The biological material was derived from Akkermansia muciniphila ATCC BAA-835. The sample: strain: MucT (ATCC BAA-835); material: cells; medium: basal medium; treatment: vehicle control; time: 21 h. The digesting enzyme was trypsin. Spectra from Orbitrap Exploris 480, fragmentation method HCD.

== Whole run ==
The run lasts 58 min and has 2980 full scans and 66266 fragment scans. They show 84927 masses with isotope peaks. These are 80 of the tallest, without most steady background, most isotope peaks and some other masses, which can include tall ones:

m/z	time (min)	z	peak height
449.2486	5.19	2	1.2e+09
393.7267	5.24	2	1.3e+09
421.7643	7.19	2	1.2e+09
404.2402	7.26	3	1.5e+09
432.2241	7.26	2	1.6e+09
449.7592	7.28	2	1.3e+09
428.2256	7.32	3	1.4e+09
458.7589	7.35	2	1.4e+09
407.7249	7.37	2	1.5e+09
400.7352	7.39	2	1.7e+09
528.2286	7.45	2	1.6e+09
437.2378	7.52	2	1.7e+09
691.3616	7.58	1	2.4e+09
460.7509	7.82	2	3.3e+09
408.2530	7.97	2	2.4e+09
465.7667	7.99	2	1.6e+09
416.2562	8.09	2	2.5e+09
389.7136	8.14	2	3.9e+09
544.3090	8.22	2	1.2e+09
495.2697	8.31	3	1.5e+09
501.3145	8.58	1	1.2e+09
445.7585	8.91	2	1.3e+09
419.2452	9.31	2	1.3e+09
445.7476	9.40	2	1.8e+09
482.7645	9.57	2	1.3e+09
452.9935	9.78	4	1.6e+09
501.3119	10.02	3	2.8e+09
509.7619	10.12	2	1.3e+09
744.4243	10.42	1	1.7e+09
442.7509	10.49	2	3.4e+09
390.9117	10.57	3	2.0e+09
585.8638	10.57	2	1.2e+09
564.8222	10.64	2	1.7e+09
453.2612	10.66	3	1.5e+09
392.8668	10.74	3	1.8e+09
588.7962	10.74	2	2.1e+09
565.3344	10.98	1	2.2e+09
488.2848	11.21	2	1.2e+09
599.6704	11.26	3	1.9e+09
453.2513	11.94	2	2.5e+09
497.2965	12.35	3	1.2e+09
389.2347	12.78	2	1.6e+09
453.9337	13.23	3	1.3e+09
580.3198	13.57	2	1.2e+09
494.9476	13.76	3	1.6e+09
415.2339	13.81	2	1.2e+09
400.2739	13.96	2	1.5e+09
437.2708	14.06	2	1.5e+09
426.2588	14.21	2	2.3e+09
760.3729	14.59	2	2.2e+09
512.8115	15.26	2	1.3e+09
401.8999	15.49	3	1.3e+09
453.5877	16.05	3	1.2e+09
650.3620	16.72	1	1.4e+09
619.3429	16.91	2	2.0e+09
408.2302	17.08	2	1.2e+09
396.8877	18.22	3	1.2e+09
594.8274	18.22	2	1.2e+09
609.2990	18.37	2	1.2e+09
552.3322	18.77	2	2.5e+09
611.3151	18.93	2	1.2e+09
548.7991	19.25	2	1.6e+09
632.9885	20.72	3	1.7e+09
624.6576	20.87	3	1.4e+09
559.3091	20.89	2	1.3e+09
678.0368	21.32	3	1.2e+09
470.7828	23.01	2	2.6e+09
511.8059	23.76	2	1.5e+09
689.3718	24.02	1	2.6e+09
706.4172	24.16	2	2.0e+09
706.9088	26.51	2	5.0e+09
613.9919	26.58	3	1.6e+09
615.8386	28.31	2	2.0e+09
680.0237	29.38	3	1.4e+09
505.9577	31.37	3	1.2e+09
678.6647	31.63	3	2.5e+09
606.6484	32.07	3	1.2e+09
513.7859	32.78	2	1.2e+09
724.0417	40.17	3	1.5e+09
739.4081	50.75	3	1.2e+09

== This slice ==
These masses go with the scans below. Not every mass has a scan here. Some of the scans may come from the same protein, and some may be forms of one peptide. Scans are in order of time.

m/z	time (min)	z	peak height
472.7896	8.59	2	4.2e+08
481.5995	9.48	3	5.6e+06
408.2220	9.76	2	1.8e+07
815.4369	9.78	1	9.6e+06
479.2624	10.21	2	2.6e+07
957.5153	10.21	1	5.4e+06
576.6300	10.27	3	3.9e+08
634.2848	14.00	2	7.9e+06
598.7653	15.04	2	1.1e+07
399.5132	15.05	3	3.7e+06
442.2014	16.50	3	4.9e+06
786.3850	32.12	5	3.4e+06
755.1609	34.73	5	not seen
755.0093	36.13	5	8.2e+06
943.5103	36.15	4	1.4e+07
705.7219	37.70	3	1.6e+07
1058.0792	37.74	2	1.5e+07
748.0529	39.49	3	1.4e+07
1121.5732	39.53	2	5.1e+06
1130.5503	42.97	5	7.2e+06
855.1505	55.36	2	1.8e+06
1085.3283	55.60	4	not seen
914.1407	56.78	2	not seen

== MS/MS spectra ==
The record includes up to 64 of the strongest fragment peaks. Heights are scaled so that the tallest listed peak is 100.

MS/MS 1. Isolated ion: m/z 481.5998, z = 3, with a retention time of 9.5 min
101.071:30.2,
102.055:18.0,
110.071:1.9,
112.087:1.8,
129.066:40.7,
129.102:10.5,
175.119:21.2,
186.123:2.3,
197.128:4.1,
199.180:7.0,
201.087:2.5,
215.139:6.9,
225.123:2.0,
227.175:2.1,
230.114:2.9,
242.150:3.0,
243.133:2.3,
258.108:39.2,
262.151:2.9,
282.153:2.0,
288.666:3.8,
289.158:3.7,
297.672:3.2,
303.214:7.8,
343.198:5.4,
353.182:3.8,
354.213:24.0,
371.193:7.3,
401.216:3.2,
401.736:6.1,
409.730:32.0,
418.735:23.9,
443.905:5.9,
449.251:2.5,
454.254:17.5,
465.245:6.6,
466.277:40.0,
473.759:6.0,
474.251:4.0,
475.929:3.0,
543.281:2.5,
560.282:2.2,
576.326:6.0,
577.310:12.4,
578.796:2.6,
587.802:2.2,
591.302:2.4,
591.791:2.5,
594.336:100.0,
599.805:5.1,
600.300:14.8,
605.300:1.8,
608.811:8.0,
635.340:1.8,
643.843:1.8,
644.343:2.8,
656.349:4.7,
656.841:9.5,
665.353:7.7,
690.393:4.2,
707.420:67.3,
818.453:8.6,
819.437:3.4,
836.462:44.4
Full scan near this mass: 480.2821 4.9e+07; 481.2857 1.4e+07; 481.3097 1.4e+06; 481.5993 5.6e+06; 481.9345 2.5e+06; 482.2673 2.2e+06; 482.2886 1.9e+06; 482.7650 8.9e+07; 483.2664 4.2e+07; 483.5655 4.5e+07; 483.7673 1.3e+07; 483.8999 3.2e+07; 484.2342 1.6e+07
Ions assigned: 175.119 is y1 | 262.151 is y2 | 401.736 is y6^2 | 608.811 is y10^2 | 665.353 is y11^2 | 443.905 is y11^3 | 227.175 is b2 | 543.281 is y9-NH3^2 | 599.805 is y10-H2O^2 | 600.300 is y10-NH3^2 | 656.349 is y11-H2O^2 | 656.841 is y11-NH3^2 | 199.180 is a2 | 102.055 is immonium E | 112.087 is immonium R-NH3
Assignment: ILNANDRVRESR - 0.90
From: Large ribosomal subunit assembly factor BipA (bipA, B2UQ24)

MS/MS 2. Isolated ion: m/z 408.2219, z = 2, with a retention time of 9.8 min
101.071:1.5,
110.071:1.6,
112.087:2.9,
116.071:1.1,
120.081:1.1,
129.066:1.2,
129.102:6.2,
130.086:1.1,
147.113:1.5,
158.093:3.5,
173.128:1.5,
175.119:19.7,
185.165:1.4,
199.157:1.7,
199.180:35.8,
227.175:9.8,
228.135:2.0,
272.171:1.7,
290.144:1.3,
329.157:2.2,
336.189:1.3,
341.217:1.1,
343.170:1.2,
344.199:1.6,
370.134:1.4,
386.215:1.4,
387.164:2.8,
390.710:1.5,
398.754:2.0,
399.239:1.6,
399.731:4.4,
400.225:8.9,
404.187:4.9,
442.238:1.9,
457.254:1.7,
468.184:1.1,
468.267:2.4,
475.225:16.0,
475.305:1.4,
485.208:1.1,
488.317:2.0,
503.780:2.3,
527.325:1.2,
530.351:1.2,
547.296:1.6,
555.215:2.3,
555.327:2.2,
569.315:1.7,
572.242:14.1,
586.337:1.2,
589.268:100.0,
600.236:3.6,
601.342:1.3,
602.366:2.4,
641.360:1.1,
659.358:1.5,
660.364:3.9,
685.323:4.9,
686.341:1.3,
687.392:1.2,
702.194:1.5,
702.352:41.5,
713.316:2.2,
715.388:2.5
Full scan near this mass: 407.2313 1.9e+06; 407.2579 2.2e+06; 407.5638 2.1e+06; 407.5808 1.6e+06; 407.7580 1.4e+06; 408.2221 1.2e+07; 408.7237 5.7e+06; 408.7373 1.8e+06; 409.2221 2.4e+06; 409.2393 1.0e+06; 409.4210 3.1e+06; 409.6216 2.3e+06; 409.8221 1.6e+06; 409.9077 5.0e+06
Ions assigned: 175.119 is y1 | 290.144 is y2 | 404.187 is y3 | 475.225 is y4 | 589.268 is y5 | 702.352 is y6 | 227.175 is b2 | 341.217 is b3 | 158.093 is y1-NH3 | 387.164 is y3-NH3 | 572.242 is y5-NH3 | 685.323 is y6-NH3 | 343.170 is y6-NH3^2 | 199.180 is a2 | 228.135 is int(LN) | 112.087 is immonium R-NH3
Assignment: ILNANDR - 0.99
From: Large ribosomal subunit assembly factor BipA (bipA, B2UQ24)

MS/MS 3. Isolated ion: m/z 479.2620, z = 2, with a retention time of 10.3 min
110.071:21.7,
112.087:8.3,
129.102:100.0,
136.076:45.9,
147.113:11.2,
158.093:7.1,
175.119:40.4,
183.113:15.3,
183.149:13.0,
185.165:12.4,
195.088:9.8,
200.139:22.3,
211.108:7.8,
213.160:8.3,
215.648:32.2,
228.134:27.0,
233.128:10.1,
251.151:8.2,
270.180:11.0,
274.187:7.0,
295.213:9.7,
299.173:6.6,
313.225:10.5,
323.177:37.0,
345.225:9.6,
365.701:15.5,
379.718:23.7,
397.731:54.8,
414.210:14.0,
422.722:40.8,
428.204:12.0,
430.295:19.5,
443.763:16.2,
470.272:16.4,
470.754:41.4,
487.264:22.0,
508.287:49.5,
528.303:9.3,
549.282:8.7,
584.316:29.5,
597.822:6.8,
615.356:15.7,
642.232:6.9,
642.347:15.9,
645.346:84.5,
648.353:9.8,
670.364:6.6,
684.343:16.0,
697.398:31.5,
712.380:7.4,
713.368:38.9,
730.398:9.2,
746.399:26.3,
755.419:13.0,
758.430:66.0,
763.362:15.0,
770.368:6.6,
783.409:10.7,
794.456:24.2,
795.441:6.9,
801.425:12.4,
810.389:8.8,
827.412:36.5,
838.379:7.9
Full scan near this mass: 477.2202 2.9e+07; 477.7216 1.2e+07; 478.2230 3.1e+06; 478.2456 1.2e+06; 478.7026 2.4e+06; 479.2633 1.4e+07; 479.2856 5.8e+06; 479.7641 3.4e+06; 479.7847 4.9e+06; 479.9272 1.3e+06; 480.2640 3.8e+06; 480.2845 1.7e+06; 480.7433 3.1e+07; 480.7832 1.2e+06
Ions assigned: 175.119 is y1 | 274.187 is y2 | 730.398 is y6 | 365.701 is y6^2 | 422.722 is y7^2 | 228.134 is b2 | 299.173 is b3 | 684.343 is b6 | 783.409 is b7 | 158.093 is y1-NH3 | 712.380 is y6-H2O | 713.368 is y6-NH3 | 827.412 is y7-NH3 | 414.210 is y7-NH3^2 | 211.108 is b2-NH3 | 200.139 is a2 | 755.419 is a7 | 470.754 is prec-NH3^2 | 112.087 is immonium R-NH3
Assignment: LNANDRVR - 0.90
From: Large ribosomal subunit assembly factor BipA (bipA, B2UQ24)

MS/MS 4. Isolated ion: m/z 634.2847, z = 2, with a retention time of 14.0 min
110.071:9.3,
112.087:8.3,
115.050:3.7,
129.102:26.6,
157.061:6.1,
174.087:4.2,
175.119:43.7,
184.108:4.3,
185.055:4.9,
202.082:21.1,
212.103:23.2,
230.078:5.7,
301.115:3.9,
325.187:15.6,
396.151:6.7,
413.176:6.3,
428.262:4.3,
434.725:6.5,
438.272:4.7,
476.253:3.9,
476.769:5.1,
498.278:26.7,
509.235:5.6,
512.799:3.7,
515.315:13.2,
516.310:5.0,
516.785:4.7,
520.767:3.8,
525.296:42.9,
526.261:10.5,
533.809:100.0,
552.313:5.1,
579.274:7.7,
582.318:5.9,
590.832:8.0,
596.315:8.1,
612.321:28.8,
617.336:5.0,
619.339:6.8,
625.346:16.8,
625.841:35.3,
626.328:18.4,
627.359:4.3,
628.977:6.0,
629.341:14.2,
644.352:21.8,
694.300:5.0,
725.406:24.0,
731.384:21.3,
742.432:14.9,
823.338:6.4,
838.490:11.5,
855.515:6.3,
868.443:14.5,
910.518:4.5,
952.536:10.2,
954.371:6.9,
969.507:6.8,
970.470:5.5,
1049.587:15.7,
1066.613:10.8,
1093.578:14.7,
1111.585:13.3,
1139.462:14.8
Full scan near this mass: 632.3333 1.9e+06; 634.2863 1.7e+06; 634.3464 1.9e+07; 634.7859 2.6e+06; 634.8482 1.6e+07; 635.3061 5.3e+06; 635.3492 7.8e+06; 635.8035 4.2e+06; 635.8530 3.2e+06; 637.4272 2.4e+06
Ions assigned: 175.119 is y1 | 579.274 is y4 | 694.300 is y5 | 823.338 is y6 | 1139.462 is y9 | 112.087 is immonium R-NH3
Assignment: KGQMEDMVC[Propionamide]R - 0.40
From: Large ribosomal subunit assembly factor BipA (bipA, B2UQ24), if the peptide is right

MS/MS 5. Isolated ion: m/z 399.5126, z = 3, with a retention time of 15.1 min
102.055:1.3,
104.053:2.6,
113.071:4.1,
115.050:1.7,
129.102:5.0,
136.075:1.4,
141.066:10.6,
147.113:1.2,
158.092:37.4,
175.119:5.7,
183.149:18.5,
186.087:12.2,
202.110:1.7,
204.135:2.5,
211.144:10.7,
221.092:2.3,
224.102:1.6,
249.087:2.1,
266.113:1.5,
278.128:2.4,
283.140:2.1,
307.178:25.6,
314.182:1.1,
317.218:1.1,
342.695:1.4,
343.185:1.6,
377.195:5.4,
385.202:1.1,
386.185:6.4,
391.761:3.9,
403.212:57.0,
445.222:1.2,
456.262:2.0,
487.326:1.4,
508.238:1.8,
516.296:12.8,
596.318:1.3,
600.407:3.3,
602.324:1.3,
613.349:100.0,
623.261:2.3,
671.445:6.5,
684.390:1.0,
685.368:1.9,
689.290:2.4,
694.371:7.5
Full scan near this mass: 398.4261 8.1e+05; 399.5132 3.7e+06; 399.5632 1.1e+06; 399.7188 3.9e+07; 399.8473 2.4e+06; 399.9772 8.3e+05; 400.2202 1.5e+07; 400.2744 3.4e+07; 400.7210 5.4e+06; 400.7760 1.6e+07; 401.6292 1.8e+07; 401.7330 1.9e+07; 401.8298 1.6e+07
Ions assigned: 175.119 is y1 | 278.128 is y2 | 377.195 is y3 | 508.238 is y4 | 623.261 is y5 | 314.182 is b3 | 445.222 is b4 | 689.290 is b6 | 158.092 is y1-NH3 | 102.055 is immonium E | 104.053 is immonium M
Assignment: KGQMEDMVCR - 0.99
From: Large ribosomal subunit assembly factor BipA (bipA, B2UQ24)
Probable second peptide in the scan: NAPLPMR, 2+, precursor 399.72. Ions: 186.087 is b2 | 283.140 is b3 | 403.212 is y3 | 516.296 is y4 | 613.349 is y5 | 684.390 is y6

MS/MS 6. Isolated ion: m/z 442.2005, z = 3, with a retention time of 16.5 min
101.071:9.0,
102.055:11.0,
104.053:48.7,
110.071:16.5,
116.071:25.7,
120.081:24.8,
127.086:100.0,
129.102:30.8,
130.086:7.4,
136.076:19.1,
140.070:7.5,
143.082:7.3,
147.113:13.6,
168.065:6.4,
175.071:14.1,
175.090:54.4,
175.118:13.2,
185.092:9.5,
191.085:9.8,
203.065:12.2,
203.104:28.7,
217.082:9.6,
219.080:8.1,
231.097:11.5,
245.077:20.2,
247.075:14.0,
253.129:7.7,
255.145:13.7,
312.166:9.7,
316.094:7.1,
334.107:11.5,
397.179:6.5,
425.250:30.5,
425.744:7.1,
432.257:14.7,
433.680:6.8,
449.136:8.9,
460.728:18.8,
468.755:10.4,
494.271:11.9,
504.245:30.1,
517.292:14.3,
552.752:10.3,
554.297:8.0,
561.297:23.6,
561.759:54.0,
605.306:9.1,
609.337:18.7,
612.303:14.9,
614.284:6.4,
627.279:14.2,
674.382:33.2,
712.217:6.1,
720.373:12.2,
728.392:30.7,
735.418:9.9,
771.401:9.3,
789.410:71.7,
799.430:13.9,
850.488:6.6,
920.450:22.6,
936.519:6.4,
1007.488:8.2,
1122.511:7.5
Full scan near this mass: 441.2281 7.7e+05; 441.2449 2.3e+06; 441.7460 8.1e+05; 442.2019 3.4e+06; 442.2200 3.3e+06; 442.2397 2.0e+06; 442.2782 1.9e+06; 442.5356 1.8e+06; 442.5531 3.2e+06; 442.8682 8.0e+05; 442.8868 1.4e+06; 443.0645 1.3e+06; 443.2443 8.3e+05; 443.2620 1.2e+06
Ions assigned: 147.113 is y1 | 432.257 is y3 | 561.297 is y4 | 674.382 is y5 | 789.410 is y6 | 920.450 is y7 | 460.728 is y7^2 | 1007.488 is y8 | 504.245 is y8^2 | 1122.511 is y9 | 561.759 is y9^2 | 627.279 is y10^2 | 129.102 is y1-H2O | 130.086 is y1-NH3 | 771.401 is y6-H2O | 552.752 is y9-H2O^2 | 175.090 is a2 | 316.094 is int(MDS-H2O) | 334.107 is int(MDS) | 449.136 is int(DSMD) | 102.055 is immonium E | 104.053 is immonium M
Assignment: AMDSMDLEREK - 0.99
From: Large ribosomal subunit assembly factor BipA (bipA, B2UQ24)

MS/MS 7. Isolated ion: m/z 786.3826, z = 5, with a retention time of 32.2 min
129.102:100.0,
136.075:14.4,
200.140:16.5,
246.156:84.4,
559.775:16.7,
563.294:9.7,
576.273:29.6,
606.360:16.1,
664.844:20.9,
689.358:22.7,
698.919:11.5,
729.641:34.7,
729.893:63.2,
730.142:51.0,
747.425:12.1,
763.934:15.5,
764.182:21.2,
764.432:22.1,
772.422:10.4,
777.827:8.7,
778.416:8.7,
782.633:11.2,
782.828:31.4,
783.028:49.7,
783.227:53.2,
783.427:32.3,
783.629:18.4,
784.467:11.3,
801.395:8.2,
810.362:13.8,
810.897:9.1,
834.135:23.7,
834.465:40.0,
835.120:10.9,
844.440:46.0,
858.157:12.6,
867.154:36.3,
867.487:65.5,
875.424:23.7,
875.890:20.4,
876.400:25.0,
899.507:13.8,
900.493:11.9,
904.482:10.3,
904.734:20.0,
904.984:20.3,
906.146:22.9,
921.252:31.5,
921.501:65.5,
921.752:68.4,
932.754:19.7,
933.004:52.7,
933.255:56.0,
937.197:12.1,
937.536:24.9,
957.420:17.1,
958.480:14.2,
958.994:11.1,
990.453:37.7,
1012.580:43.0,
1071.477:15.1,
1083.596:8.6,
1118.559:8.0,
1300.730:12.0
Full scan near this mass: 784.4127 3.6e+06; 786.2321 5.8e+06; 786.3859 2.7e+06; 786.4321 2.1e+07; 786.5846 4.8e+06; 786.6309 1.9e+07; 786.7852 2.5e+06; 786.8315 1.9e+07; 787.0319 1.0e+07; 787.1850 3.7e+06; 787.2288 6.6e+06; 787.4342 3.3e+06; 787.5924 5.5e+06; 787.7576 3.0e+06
Ions assigned: 246.156 is y2 | 844.440 is y15^2 | 563.294 is y15^3 | 810.362 is b13^2 | 875.890 is b14^2 | 957.420 is b15^2 | 1071.477 is b17^2 | 729.893 is y13-NH3^2 | 136.075 is immonium Y
Assignment: RDENDRLTEPYETMYVEVPDEHANGVMKLLHAR - 0.60
From: Large ribosomal subunit assembly factor BipA (bipA, B2UQ24), if the peptide is right

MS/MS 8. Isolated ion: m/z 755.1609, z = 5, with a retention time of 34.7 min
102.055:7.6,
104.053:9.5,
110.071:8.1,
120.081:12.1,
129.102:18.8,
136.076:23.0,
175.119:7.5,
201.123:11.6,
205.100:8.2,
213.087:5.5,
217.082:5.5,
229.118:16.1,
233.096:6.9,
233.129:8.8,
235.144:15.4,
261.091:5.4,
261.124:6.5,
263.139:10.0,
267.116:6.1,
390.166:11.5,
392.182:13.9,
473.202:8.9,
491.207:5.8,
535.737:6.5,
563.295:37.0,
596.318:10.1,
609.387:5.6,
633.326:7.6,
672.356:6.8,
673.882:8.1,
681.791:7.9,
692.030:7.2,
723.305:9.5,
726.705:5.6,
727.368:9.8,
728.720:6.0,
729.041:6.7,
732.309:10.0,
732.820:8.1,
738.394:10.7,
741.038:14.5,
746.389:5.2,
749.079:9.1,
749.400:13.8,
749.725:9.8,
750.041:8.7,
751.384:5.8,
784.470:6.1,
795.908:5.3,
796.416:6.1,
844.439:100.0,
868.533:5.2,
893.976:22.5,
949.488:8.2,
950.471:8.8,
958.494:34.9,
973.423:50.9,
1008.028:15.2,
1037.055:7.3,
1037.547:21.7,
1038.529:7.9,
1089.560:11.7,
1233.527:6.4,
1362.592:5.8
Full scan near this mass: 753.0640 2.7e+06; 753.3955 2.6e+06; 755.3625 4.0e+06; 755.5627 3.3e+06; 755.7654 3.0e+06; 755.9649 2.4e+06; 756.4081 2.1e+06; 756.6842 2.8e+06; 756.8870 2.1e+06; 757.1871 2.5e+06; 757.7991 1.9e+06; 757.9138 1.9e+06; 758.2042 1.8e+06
Ions assigned: 175.119 is y1 | 609.387 is y5 | 868.533 is y7 | 673.882 is y12^2 | 738.394 is y13^2 | 795.908 is y14^2 | 844.439 is y15^2 | 563.295 is y15^3 | 893.976 is y16^2 | 596.318 is y16^3 | 958.494 is y17^2 | 1008.028 is y18^2 | 672.356 is y18^3 | 1089.560 is y19^2 | 726.705 is y19^3 | 973.423 is b8 | 535.737 is b9^2 | 1233.527 is b10 | 1362.592 is b11 | 681.791 is b11^2 | 732.309 is b12^2 | 949.488 is y17-H2O^2 | 723.305 is b12-H2O^2 | 217.082 is a2 | 201.123 is int(VE-CO) | 205.100 is int(TM-CO) | 213.087 is int(PD) | 229.118 is int(VE) | 233.096 is int(TM) | 233.129 is int(PY-CO) | 235.144 is int(YV-CO) | 261.124 is int(PY) | 263.139 is int(YV) | 390.166 is int(EPY) | 392.182 is int(YVE) | 102.055 is immonium E | 104.053 is immonium M | 110.071 is immonium H | 136.076 is immonium Y | 796.416 is y14^2+i
Assignment: DENDRLTEPYETMYVEVPDEHANGVMKLLHAR - 0.99
From: Large ribosomal subunit assembly factor BipA (bipA, B2UQ24)

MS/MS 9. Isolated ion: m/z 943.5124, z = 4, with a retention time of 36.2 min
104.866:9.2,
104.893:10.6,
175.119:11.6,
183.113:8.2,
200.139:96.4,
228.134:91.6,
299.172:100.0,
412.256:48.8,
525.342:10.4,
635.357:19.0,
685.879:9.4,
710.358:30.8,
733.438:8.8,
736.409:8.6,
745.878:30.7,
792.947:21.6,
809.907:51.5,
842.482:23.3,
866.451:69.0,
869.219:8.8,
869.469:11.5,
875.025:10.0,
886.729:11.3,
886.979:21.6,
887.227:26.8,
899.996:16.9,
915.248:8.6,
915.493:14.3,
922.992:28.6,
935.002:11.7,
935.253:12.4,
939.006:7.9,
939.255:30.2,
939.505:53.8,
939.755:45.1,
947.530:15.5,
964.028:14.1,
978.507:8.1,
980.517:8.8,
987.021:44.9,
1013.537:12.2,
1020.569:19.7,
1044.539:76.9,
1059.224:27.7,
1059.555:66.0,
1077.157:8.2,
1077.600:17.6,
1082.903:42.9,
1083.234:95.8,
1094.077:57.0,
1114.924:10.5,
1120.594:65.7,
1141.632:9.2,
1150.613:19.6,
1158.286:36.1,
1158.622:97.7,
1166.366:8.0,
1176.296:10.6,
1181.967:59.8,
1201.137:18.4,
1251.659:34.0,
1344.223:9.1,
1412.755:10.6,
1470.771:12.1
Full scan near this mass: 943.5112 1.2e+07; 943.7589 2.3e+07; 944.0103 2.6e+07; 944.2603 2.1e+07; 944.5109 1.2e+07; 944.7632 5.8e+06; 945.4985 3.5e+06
Ions assigned: 175.119 is y1 | 710.358 is y13^2 | 745.878 is y14^2 | 809.907 is y15^2 | 866.451 is y16^2 | 922.992 is y17^2 | 987.021 is y18^2 | 1044.539 is y19^2 | 1094.077 is y20^2 | 1150.613 is y21^2 | 1201.137 is y22^2 | 1251.659 is y23^2 | 1344.223 is y25^2 | 1412.755 is y26^2 | 980.517 is y27^3 | 1013.537 is y28^3 | 1059.224 is y29^3 | 1082.903 is y30^3 | 1120.594 is y31^3 | 1158.286 is y32^3 | 1181.967 is y33^3 | 886.729 is y33^4 | 228.134 is b2 | 299.172 is b3 | 412.256 is b4 | 525.342 is b5 | 733.438 is b7 | 947.530 is b9 | 635.357 is b12^2 | 685.879 is b13^2 | 736.409 is b14^2 | 792.947 is b15^2 | 842.482 is b16^2 | 899.996 is b17^2 | 964.028 is b18^2 | 1020.569 is b19^2 | 978.507 is y18-NH3^2 | 200.139 is a2 | 939.006 is prec-H2O^4 | 939.255 is prec-NH3^4 | 886.979 is y33^4+i | 887.227 is y33^4+2i | 939.505 is prec-NH3^4+i | 939.755 is prec-NH3^4+2i | 1059.555 is y29^3+i | 1083.234 is y30^3+i | 1158.622 is y32^3+i
Assignment: NLAIIAHVDHGKTTLVDQLLQAGGAYRANQAVQER - 0.99
From: Large ribosomal subunit assembly factor BipA (bipA, B2UQ24)

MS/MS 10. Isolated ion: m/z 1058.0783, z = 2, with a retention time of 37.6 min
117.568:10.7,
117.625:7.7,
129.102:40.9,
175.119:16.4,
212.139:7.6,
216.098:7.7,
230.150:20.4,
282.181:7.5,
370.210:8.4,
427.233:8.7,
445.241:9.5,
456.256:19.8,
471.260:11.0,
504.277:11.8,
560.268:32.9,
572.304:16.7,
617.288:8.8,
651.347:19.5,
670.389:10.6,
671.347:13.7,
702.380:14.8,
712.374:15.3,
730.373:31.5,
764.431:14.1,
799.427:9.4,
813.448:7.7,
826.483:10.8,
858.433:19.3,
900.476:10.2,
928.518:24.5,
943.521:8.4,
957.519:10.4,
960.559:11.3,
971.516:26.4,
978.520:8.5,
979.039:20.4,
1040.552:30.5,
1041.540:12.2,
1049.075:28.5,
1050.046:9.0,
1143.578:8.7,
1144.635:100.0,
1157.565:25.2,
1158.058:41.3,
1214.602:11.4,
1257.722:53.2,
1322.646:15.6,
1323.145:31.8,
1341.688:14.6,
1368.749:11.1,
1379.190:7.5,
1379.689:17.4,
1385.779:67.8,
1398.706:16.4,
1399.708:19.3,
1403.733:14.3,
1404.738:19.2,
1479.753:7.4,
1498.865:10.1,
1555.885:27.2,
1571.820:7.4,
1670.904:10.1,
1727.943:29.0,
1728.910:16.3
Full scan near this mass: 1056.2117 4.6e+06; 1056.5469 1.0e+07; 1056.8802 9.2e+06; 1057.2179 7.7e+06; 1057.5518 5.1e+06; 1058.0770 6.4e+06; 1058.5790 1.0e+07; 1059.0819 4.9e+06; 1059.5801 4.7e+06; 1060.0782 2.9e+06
Ions assigned: 175.119 is y1 | 504.277 is y4 | 651.347 is y5 | 764.431 is y6 | 960.559 is y8 | 1144.635 is y10 | 1257.722 is y11 | 1385.779 is y12 | 1498.865 is y13 | 1555.885 is y14 | 1670.904 is y15 | 1727.943 is y16 | 928.518 is y17^2 | 979.039 is y18^2 | 445.241 is b5 | 560.268 is b6 | 617.288 is b7 | 730.373 is b8 | 858.433 is b9 | 971.516 is b10 | 943.521 is y8-NH3 | 1368.749 is y12-NH3 | 370.210 is b4-H2O | 427.233 is b5-H2O | 702.380 is a8 | 1049.075 is prec-H2O^2 | 212.139 is int(TK-H2O) | 230.150 is int(TK)
Assignment: SATKGDGIQLSPPVIFSLER - 0.99
From: Large ribosomal subunit assembly factor BipA (bipA, B2UQ24)

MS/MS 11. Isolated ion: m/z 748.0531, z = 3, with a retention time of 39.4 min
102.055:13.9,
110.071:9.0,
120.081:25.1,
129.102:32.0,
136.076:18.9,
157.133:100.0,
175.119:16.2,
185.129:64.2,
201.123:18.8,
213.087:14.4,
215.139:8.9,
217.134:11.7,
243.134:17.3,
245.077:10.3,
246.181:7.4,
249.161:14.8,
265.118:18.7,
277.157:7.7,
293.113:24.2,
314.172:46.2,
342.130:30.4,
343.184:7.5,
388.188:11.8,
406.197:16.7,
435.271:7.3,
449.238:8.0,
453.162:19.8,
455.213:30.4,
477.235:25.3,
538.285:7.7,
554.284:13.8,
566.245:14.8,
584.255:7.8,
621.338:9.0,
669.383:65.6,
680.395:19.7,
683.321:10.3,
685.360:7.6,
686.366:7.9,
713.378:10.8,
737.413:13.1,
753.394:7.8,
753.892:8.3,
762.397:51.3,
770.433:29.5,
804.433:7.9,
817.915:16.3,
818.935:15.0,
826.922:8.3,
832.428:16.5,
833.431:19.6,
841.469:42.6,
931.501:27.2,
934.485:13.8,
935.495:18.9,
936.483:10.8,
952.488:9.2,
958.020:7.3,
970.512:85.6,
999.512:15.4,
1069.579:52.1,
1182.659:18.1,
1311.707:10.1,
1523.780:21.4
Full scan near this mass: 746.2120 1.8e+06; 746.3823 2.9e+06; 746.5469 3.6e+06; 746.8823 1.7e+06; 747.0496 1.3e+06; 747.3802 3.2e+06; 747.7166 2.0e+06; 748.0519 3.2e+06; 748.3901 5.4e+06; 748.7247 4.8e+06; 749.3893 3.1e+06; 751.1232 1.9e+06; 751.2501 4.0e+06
Ions assigned: 175.119 is y1 | 435.271 is y3 | 669.383 is y5 | 770.433 is y6 | 841.469 is y7 | 970.512 is y8 | 1069.579 is y9 | 1182.659 is y10 | 1311.707 is y11 | 1523.780 is y13 | 762.397 is y13^2 | 826.922 is y14^2 | 185.129 is b2 | 314.172 is b3 | 477.235 is b4 | 817.915 is y14-H2O^2 | 157.133 is a2 | 449.238 is a4 | 213.087 is int(PD) | 215.139 is int(IE-CO) | 243.134 is int(IE) | 245.077 is int(DE) | 249.161 is int(YI-CO) | 265.118 is int(EY-CO) | 277.157 is int(YI) | 293.113 is int(EY) | 342.130 is int(EPD) | 388.188 is int(IEY-H2O) | 406.197 is int(IEY) | 455.213 is int(IEPD) | 554.284 is int(PDELV) | 683.321 is int(PDELVE) | 102.055 is immonium E | 110.071 is immonium H | 120.081 is immonium F | 136.076 is immonium Y
Assignment: AIEYIEPDELVEATPHFIR - 0.99
From: Large ribosomal subunit assembly factor BipA (bipA, B2UQ24)
Probable second peptide in the scan: FRPHFFPFTEPSFEIDVK, 3+, precursor 747.38. Ions: 246.181 is y2 | 538.285 is b4 | 685.360 is b5 | 832.428 is b6 | 934.485 is y8

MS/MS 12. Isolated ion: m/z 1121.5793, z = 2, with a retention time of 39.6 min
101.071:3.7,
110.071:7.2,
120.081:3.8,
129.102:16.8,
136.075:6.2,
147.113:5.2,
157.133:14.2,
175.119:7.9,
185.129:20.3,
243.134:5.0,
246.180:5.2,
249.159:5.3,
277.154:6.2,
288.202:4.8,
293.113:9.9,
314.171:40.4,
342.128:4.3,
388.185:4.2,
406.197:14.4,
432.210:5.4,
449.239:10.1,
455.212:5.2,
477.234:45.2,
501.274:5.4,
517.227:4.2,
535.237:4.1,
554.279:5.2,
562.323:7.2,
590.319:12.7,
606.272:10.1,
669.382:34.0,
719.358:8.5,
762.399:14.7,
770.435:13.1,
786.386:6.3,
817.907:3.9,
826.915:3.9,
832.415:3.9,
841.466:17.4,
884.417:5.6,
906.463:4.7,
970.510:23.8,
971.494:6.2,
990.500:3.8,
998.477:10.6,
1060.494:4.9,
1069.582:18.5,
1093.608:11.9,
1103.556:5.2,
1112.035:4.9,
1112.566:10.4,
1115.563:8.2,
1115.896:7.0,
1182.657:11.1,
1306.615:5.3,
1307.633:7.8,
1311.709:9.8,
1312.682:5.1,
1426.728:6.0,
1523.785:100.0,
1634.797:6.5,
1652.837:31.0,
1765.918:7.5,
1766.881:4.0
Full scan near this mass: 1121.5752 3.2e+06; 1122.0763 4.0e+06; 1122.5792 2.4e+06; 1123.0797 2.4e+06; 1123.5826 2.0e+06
The same neutral mass as scan 11, in a different charge state and at about the same time. Shared peaks include scan 11's y7, y8, y9, y10, y11, y13, y13^2 and y14^2.
Ions assigned: 175.119 is y1 | 288.202 is y2 | 669.382 is y5 | 770.435 is y6 | 841.466 is y7 | 970.510 is y8 | 1069.582 is y9 | 1182.657 is y10 | 1311.709 is y11 | 1426.728 is y12 | 1523.785 is y13 | 762.399 is y13^2 | 1652.837 is y14 | 826.915 is y14^2 | 1765.918 is y15 | 185.129 is b2 | 314.171 is b3 | 477.234 is b4 | 590.319 is b5 | 719.358 is b6 | 1060.494 is b9 | 1634.797 is y14-H2O | 817.907 is y14-H2O^2 | 157.133 is a2 | 449.239 is a4 | 562.323 is a5 | 1112.566 is prec-H2O^2 | 243.134 is int(IE) | 249.159 is int(YI-CO) | 277.154 is int(YI) | 293.113 is int(EY) | 342.128 is int(EPD) | 388.185 is int(IEY-H2O) | 406.197 is int(IEY) | 455.212 is int(IEPD) | 535.237 is int(EYIE) | 554.279 is int(PDELV) | 110.071 is immonium H | 120.081 is immonium F | 136.075 is immonium Y
Assignment: AIEYIEPDELVEATPHFIR - 0.99
From: Large ribosomal subunit assembly factor BipA (bipA, B2UQ24)

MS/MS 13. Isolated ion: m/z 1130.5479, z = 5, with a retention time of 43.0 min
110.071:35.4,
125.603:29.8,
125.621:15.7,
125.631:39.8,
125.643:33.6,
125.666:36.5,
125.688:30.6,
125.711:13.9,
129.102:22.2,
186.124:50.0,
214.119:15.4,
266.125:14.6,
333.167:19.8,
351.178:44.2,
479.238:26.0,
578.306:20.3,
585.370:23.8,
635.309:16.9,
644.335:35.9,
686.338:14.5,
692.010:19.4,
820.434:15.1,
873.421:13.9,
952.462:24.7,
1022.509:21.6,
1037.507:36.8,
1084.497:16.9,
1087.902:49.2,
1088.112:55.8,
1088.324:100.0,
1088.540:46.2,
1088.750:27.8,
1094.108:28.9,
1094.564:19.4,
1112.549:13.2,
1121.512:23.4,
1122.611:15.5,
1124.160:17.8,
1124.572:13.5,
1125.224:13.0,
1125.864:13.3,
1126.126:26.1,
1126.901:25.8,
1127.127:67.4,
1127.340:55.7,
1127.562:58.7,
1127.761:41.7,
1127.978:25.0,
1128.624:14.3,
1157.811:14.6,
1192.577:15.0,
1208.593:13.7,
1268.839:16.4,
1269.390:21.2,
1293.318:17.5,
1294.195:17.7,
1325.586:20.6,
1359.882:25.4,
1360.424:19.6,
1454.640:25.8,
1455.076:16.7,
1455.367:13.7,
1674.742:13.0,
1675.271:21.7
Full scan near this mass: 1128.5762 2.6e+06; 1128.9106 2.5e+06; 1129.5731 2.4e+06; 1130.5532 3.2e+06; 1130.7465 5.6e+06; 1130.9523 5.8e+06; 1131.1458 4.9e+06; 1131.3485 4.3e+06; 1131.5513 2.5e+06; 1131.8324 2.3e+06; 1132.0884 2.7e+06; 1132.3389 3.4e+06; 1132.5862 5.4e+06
Ions assigned: no ion series assigned
Assignment: none found

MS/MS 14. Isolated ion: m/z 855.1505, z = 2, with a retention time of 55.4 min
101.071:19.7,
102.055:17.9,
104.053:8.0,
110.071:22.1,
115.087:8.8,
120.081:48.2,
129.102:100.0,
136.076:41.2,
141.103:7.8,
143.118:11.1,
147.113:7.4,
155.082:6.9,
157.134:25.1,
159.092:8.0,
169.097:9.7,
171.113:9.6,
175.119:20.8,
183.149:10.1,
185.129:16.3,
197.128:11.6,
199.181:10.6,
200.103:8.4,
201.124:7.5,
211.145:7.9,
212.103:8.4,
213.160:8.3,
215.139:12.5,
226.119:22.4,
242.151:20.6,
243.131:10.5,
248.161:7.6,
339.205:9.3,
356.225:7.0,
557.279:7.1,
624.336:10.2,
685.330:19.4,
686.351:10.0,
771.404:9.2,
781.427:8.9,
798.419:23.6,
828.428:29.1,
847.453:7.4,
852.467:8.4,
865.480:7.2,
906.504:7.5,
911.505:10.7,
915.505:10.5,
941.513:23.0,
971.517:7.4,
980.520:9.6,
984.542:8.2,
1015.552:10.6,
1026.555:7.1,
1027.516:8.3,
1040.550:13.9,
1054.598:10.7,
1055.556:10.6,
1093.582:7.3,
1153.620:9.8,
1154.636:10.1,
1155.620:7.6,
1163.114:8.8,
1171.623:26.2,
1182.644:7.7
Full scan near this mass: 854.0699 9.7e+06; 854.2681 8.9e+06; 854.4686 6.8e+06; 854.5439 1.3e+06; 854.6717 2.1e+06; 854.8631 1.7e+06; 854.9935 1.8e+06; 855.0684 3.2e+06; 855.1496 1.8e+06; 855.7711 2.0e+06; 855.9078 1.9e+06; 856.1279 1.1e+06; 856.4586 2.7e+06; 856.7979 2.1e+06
Ions assigned: no ion series assigned
Assignment: none found

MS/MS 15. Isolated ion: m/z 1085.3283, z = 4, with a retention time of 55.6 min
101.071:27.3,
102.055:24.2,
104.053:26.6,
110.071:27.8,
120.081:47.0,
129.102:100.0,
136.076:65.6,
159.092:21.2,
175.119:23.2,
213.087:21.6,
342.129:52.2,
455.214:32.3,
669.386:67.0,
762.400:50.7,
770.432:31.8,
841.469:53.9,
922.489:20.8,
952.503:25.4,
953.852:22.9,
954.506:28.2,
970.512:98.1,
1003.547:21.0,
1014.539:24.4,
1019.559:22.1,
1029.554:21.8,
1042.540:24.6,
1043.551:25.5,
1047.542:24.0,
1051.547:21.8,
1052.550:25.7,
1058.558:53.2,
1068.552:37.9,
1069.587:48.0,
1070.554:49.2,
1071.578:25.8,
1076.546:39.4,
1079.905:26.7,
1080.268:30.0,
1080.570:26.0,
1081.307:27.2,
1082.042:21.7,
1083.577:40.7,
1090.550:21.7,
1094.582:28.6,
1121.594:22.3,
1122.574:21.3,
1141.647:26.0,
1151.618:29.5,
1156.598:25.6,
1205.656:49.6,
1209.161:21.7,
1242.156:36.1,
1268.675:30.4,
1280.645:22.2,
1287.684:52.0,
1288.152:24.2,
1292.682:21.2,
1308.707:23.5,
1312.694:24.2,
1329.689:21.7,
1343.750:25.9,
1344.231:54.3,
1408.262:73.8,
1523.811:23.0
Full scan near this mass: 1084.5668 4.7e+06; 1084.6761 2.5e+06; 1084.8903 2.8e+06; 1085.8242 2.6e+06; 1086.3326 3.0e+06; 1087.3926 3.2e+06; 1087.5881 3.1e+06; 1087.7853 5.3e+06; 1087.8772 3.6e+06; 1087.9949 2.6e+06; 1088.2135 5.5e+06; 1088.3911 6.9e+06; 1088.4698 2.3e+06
Relative to scan 12, this peptide measures about 2096.14 Da heavier. The peaks in common include that scan's y1, y5, y6, y7, y8, y9, y13 and y13^2.
Ions assigned: 175.119 is y1 | 669.386 is y5 | 770.432 is y6 | 841.469 is y7 | 970.512 is y8 | 1069.587 is y9 | 1523.811 is y13 | 762.400 is y13^2 | 1121.594 is y19^2 | 1029.554 is y26^3 | 1058.558 is b11 | 1205.656 is b23^2 | 1343.750 is b25^2 | 1408.262 is b26^2 | 1090.550 is b30^3 | 952.503 is y8-H2O | 1052.550 is y9-NH3 | 954.506 is b10-NH3 | 213.087 is int(PD) | 342.129 is int(EPD) | 455.214 is int(IEPD) | 101.071 is immonium Q | 102.055 is immonium E | 110.071 is immonium H | 120.081 is immonium F | 136.076 is immonium Y
Assignment: SATKGDGIQLSPPVIFSLERAIEYIEPDELVEATPHFIR - 0.90
From: Large ribosomal subunit assembly factor BipA (bipA, B2UQ24)

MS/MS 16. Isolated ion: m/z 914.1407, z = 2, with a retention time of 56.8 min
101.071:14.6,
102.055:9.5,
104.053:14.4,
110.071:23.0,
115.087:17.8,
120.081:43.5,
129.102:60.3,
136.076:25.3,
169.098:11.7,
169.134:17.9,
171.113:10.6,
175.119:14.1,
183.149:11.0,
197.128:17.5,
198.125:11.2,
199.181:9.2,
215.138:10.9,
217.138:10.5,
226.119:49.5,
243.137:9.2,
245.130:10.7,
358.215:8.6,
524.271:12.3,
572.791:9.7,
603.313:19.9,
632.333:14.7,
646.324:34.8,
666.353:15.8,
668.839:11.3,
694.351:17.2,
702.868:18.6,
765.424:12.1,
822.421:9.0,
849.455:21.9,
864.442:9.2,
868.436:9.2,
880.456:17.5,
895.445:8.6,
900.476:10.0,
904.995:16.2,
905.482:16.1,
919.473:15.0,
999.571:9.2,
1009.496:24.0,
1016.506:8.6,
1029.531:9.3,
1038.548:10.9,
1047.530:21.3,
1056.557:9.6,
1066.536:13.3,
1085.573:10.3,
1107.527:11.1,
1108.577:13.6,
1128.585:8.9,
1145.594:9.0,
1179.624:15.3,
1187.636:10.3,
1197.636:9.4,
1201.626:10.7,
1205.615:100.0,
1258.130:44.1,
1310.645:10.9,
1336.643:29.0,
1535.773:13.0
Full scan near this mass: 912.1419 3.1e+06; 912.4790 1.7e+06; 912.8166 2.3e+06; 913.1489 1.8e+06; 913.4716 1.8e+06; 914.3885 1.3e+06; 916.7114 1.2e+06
Ions assigned: no ion series assigned
Assignment: unknown

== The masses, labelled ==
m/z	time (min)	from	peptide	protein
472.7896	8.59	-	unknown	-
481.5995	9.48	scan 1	ILNANDRVRESR	bipA
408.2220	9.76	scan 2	ILNANDR	bipA
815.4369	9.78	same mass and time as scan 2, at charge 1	ILNANDR	bipA
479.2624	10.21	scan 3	LNANDRVR	bipA
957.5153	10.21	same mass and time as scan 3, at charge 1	LNANDRVR	bipA
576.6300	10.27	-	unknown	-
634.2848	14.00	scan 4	KGQMEDMVC[Propionamide]R (only a guess)	bipA, if the peptide is right
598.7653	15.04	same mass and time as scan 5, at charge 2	KGQMEDMVCR	bipA
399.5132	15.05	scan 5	KGQMEDMVCR	bipA
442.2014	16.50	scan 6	AMDSMDLEREK	bipA
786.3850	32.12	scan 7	RDENDRLTEPYETMYVEVPDEHANGVMKLLHAR (uncertain)	bipA, if the peptide is right
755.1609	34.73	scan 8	DENDRLTEPYETMYVEVPDEHANGVMKLLHAR	bipA
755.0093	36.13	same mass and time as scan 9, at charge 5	NLAIIAHVDHGKTTLVDQLLQAGGAYRANQAVQER	bipA
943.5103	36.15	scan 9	NLAIIAHVDHGKTTLVDQLLQAGGAYRANQAVQER	bipA
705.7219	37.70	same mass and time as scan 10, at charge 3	SATKGDGIQLSPPVIFSLER	bipA
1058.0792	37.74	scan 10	SATKGDGIQLSPPVIFSLER	bipA
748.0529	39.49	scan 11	AIEYIEPDELVEATPHFIR	bipA
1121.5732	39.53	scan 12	AIEYIEPDELVEATPHFIR	bipA
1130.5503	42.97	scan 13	unknown	-
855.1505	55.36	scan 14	unknown	-
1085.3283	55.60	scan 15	SATKGDGIQLSPPVIFSLERAIEYIEPDELVEATPHFIR	bipA
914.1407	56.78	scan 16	unknown	-

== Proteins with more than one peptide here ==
- Scans 1, 2, 3, 5, 6, 8, 9, 10, 11, 12 and 15: 10 peptides of Large ribosomal subunit assembly factor BipA (bipA, B2UQ24). These scans cover residues 9-54, 396-437, 553-591 and 596-607 of its 611 residues. Scans 4 and 7 may belong here too.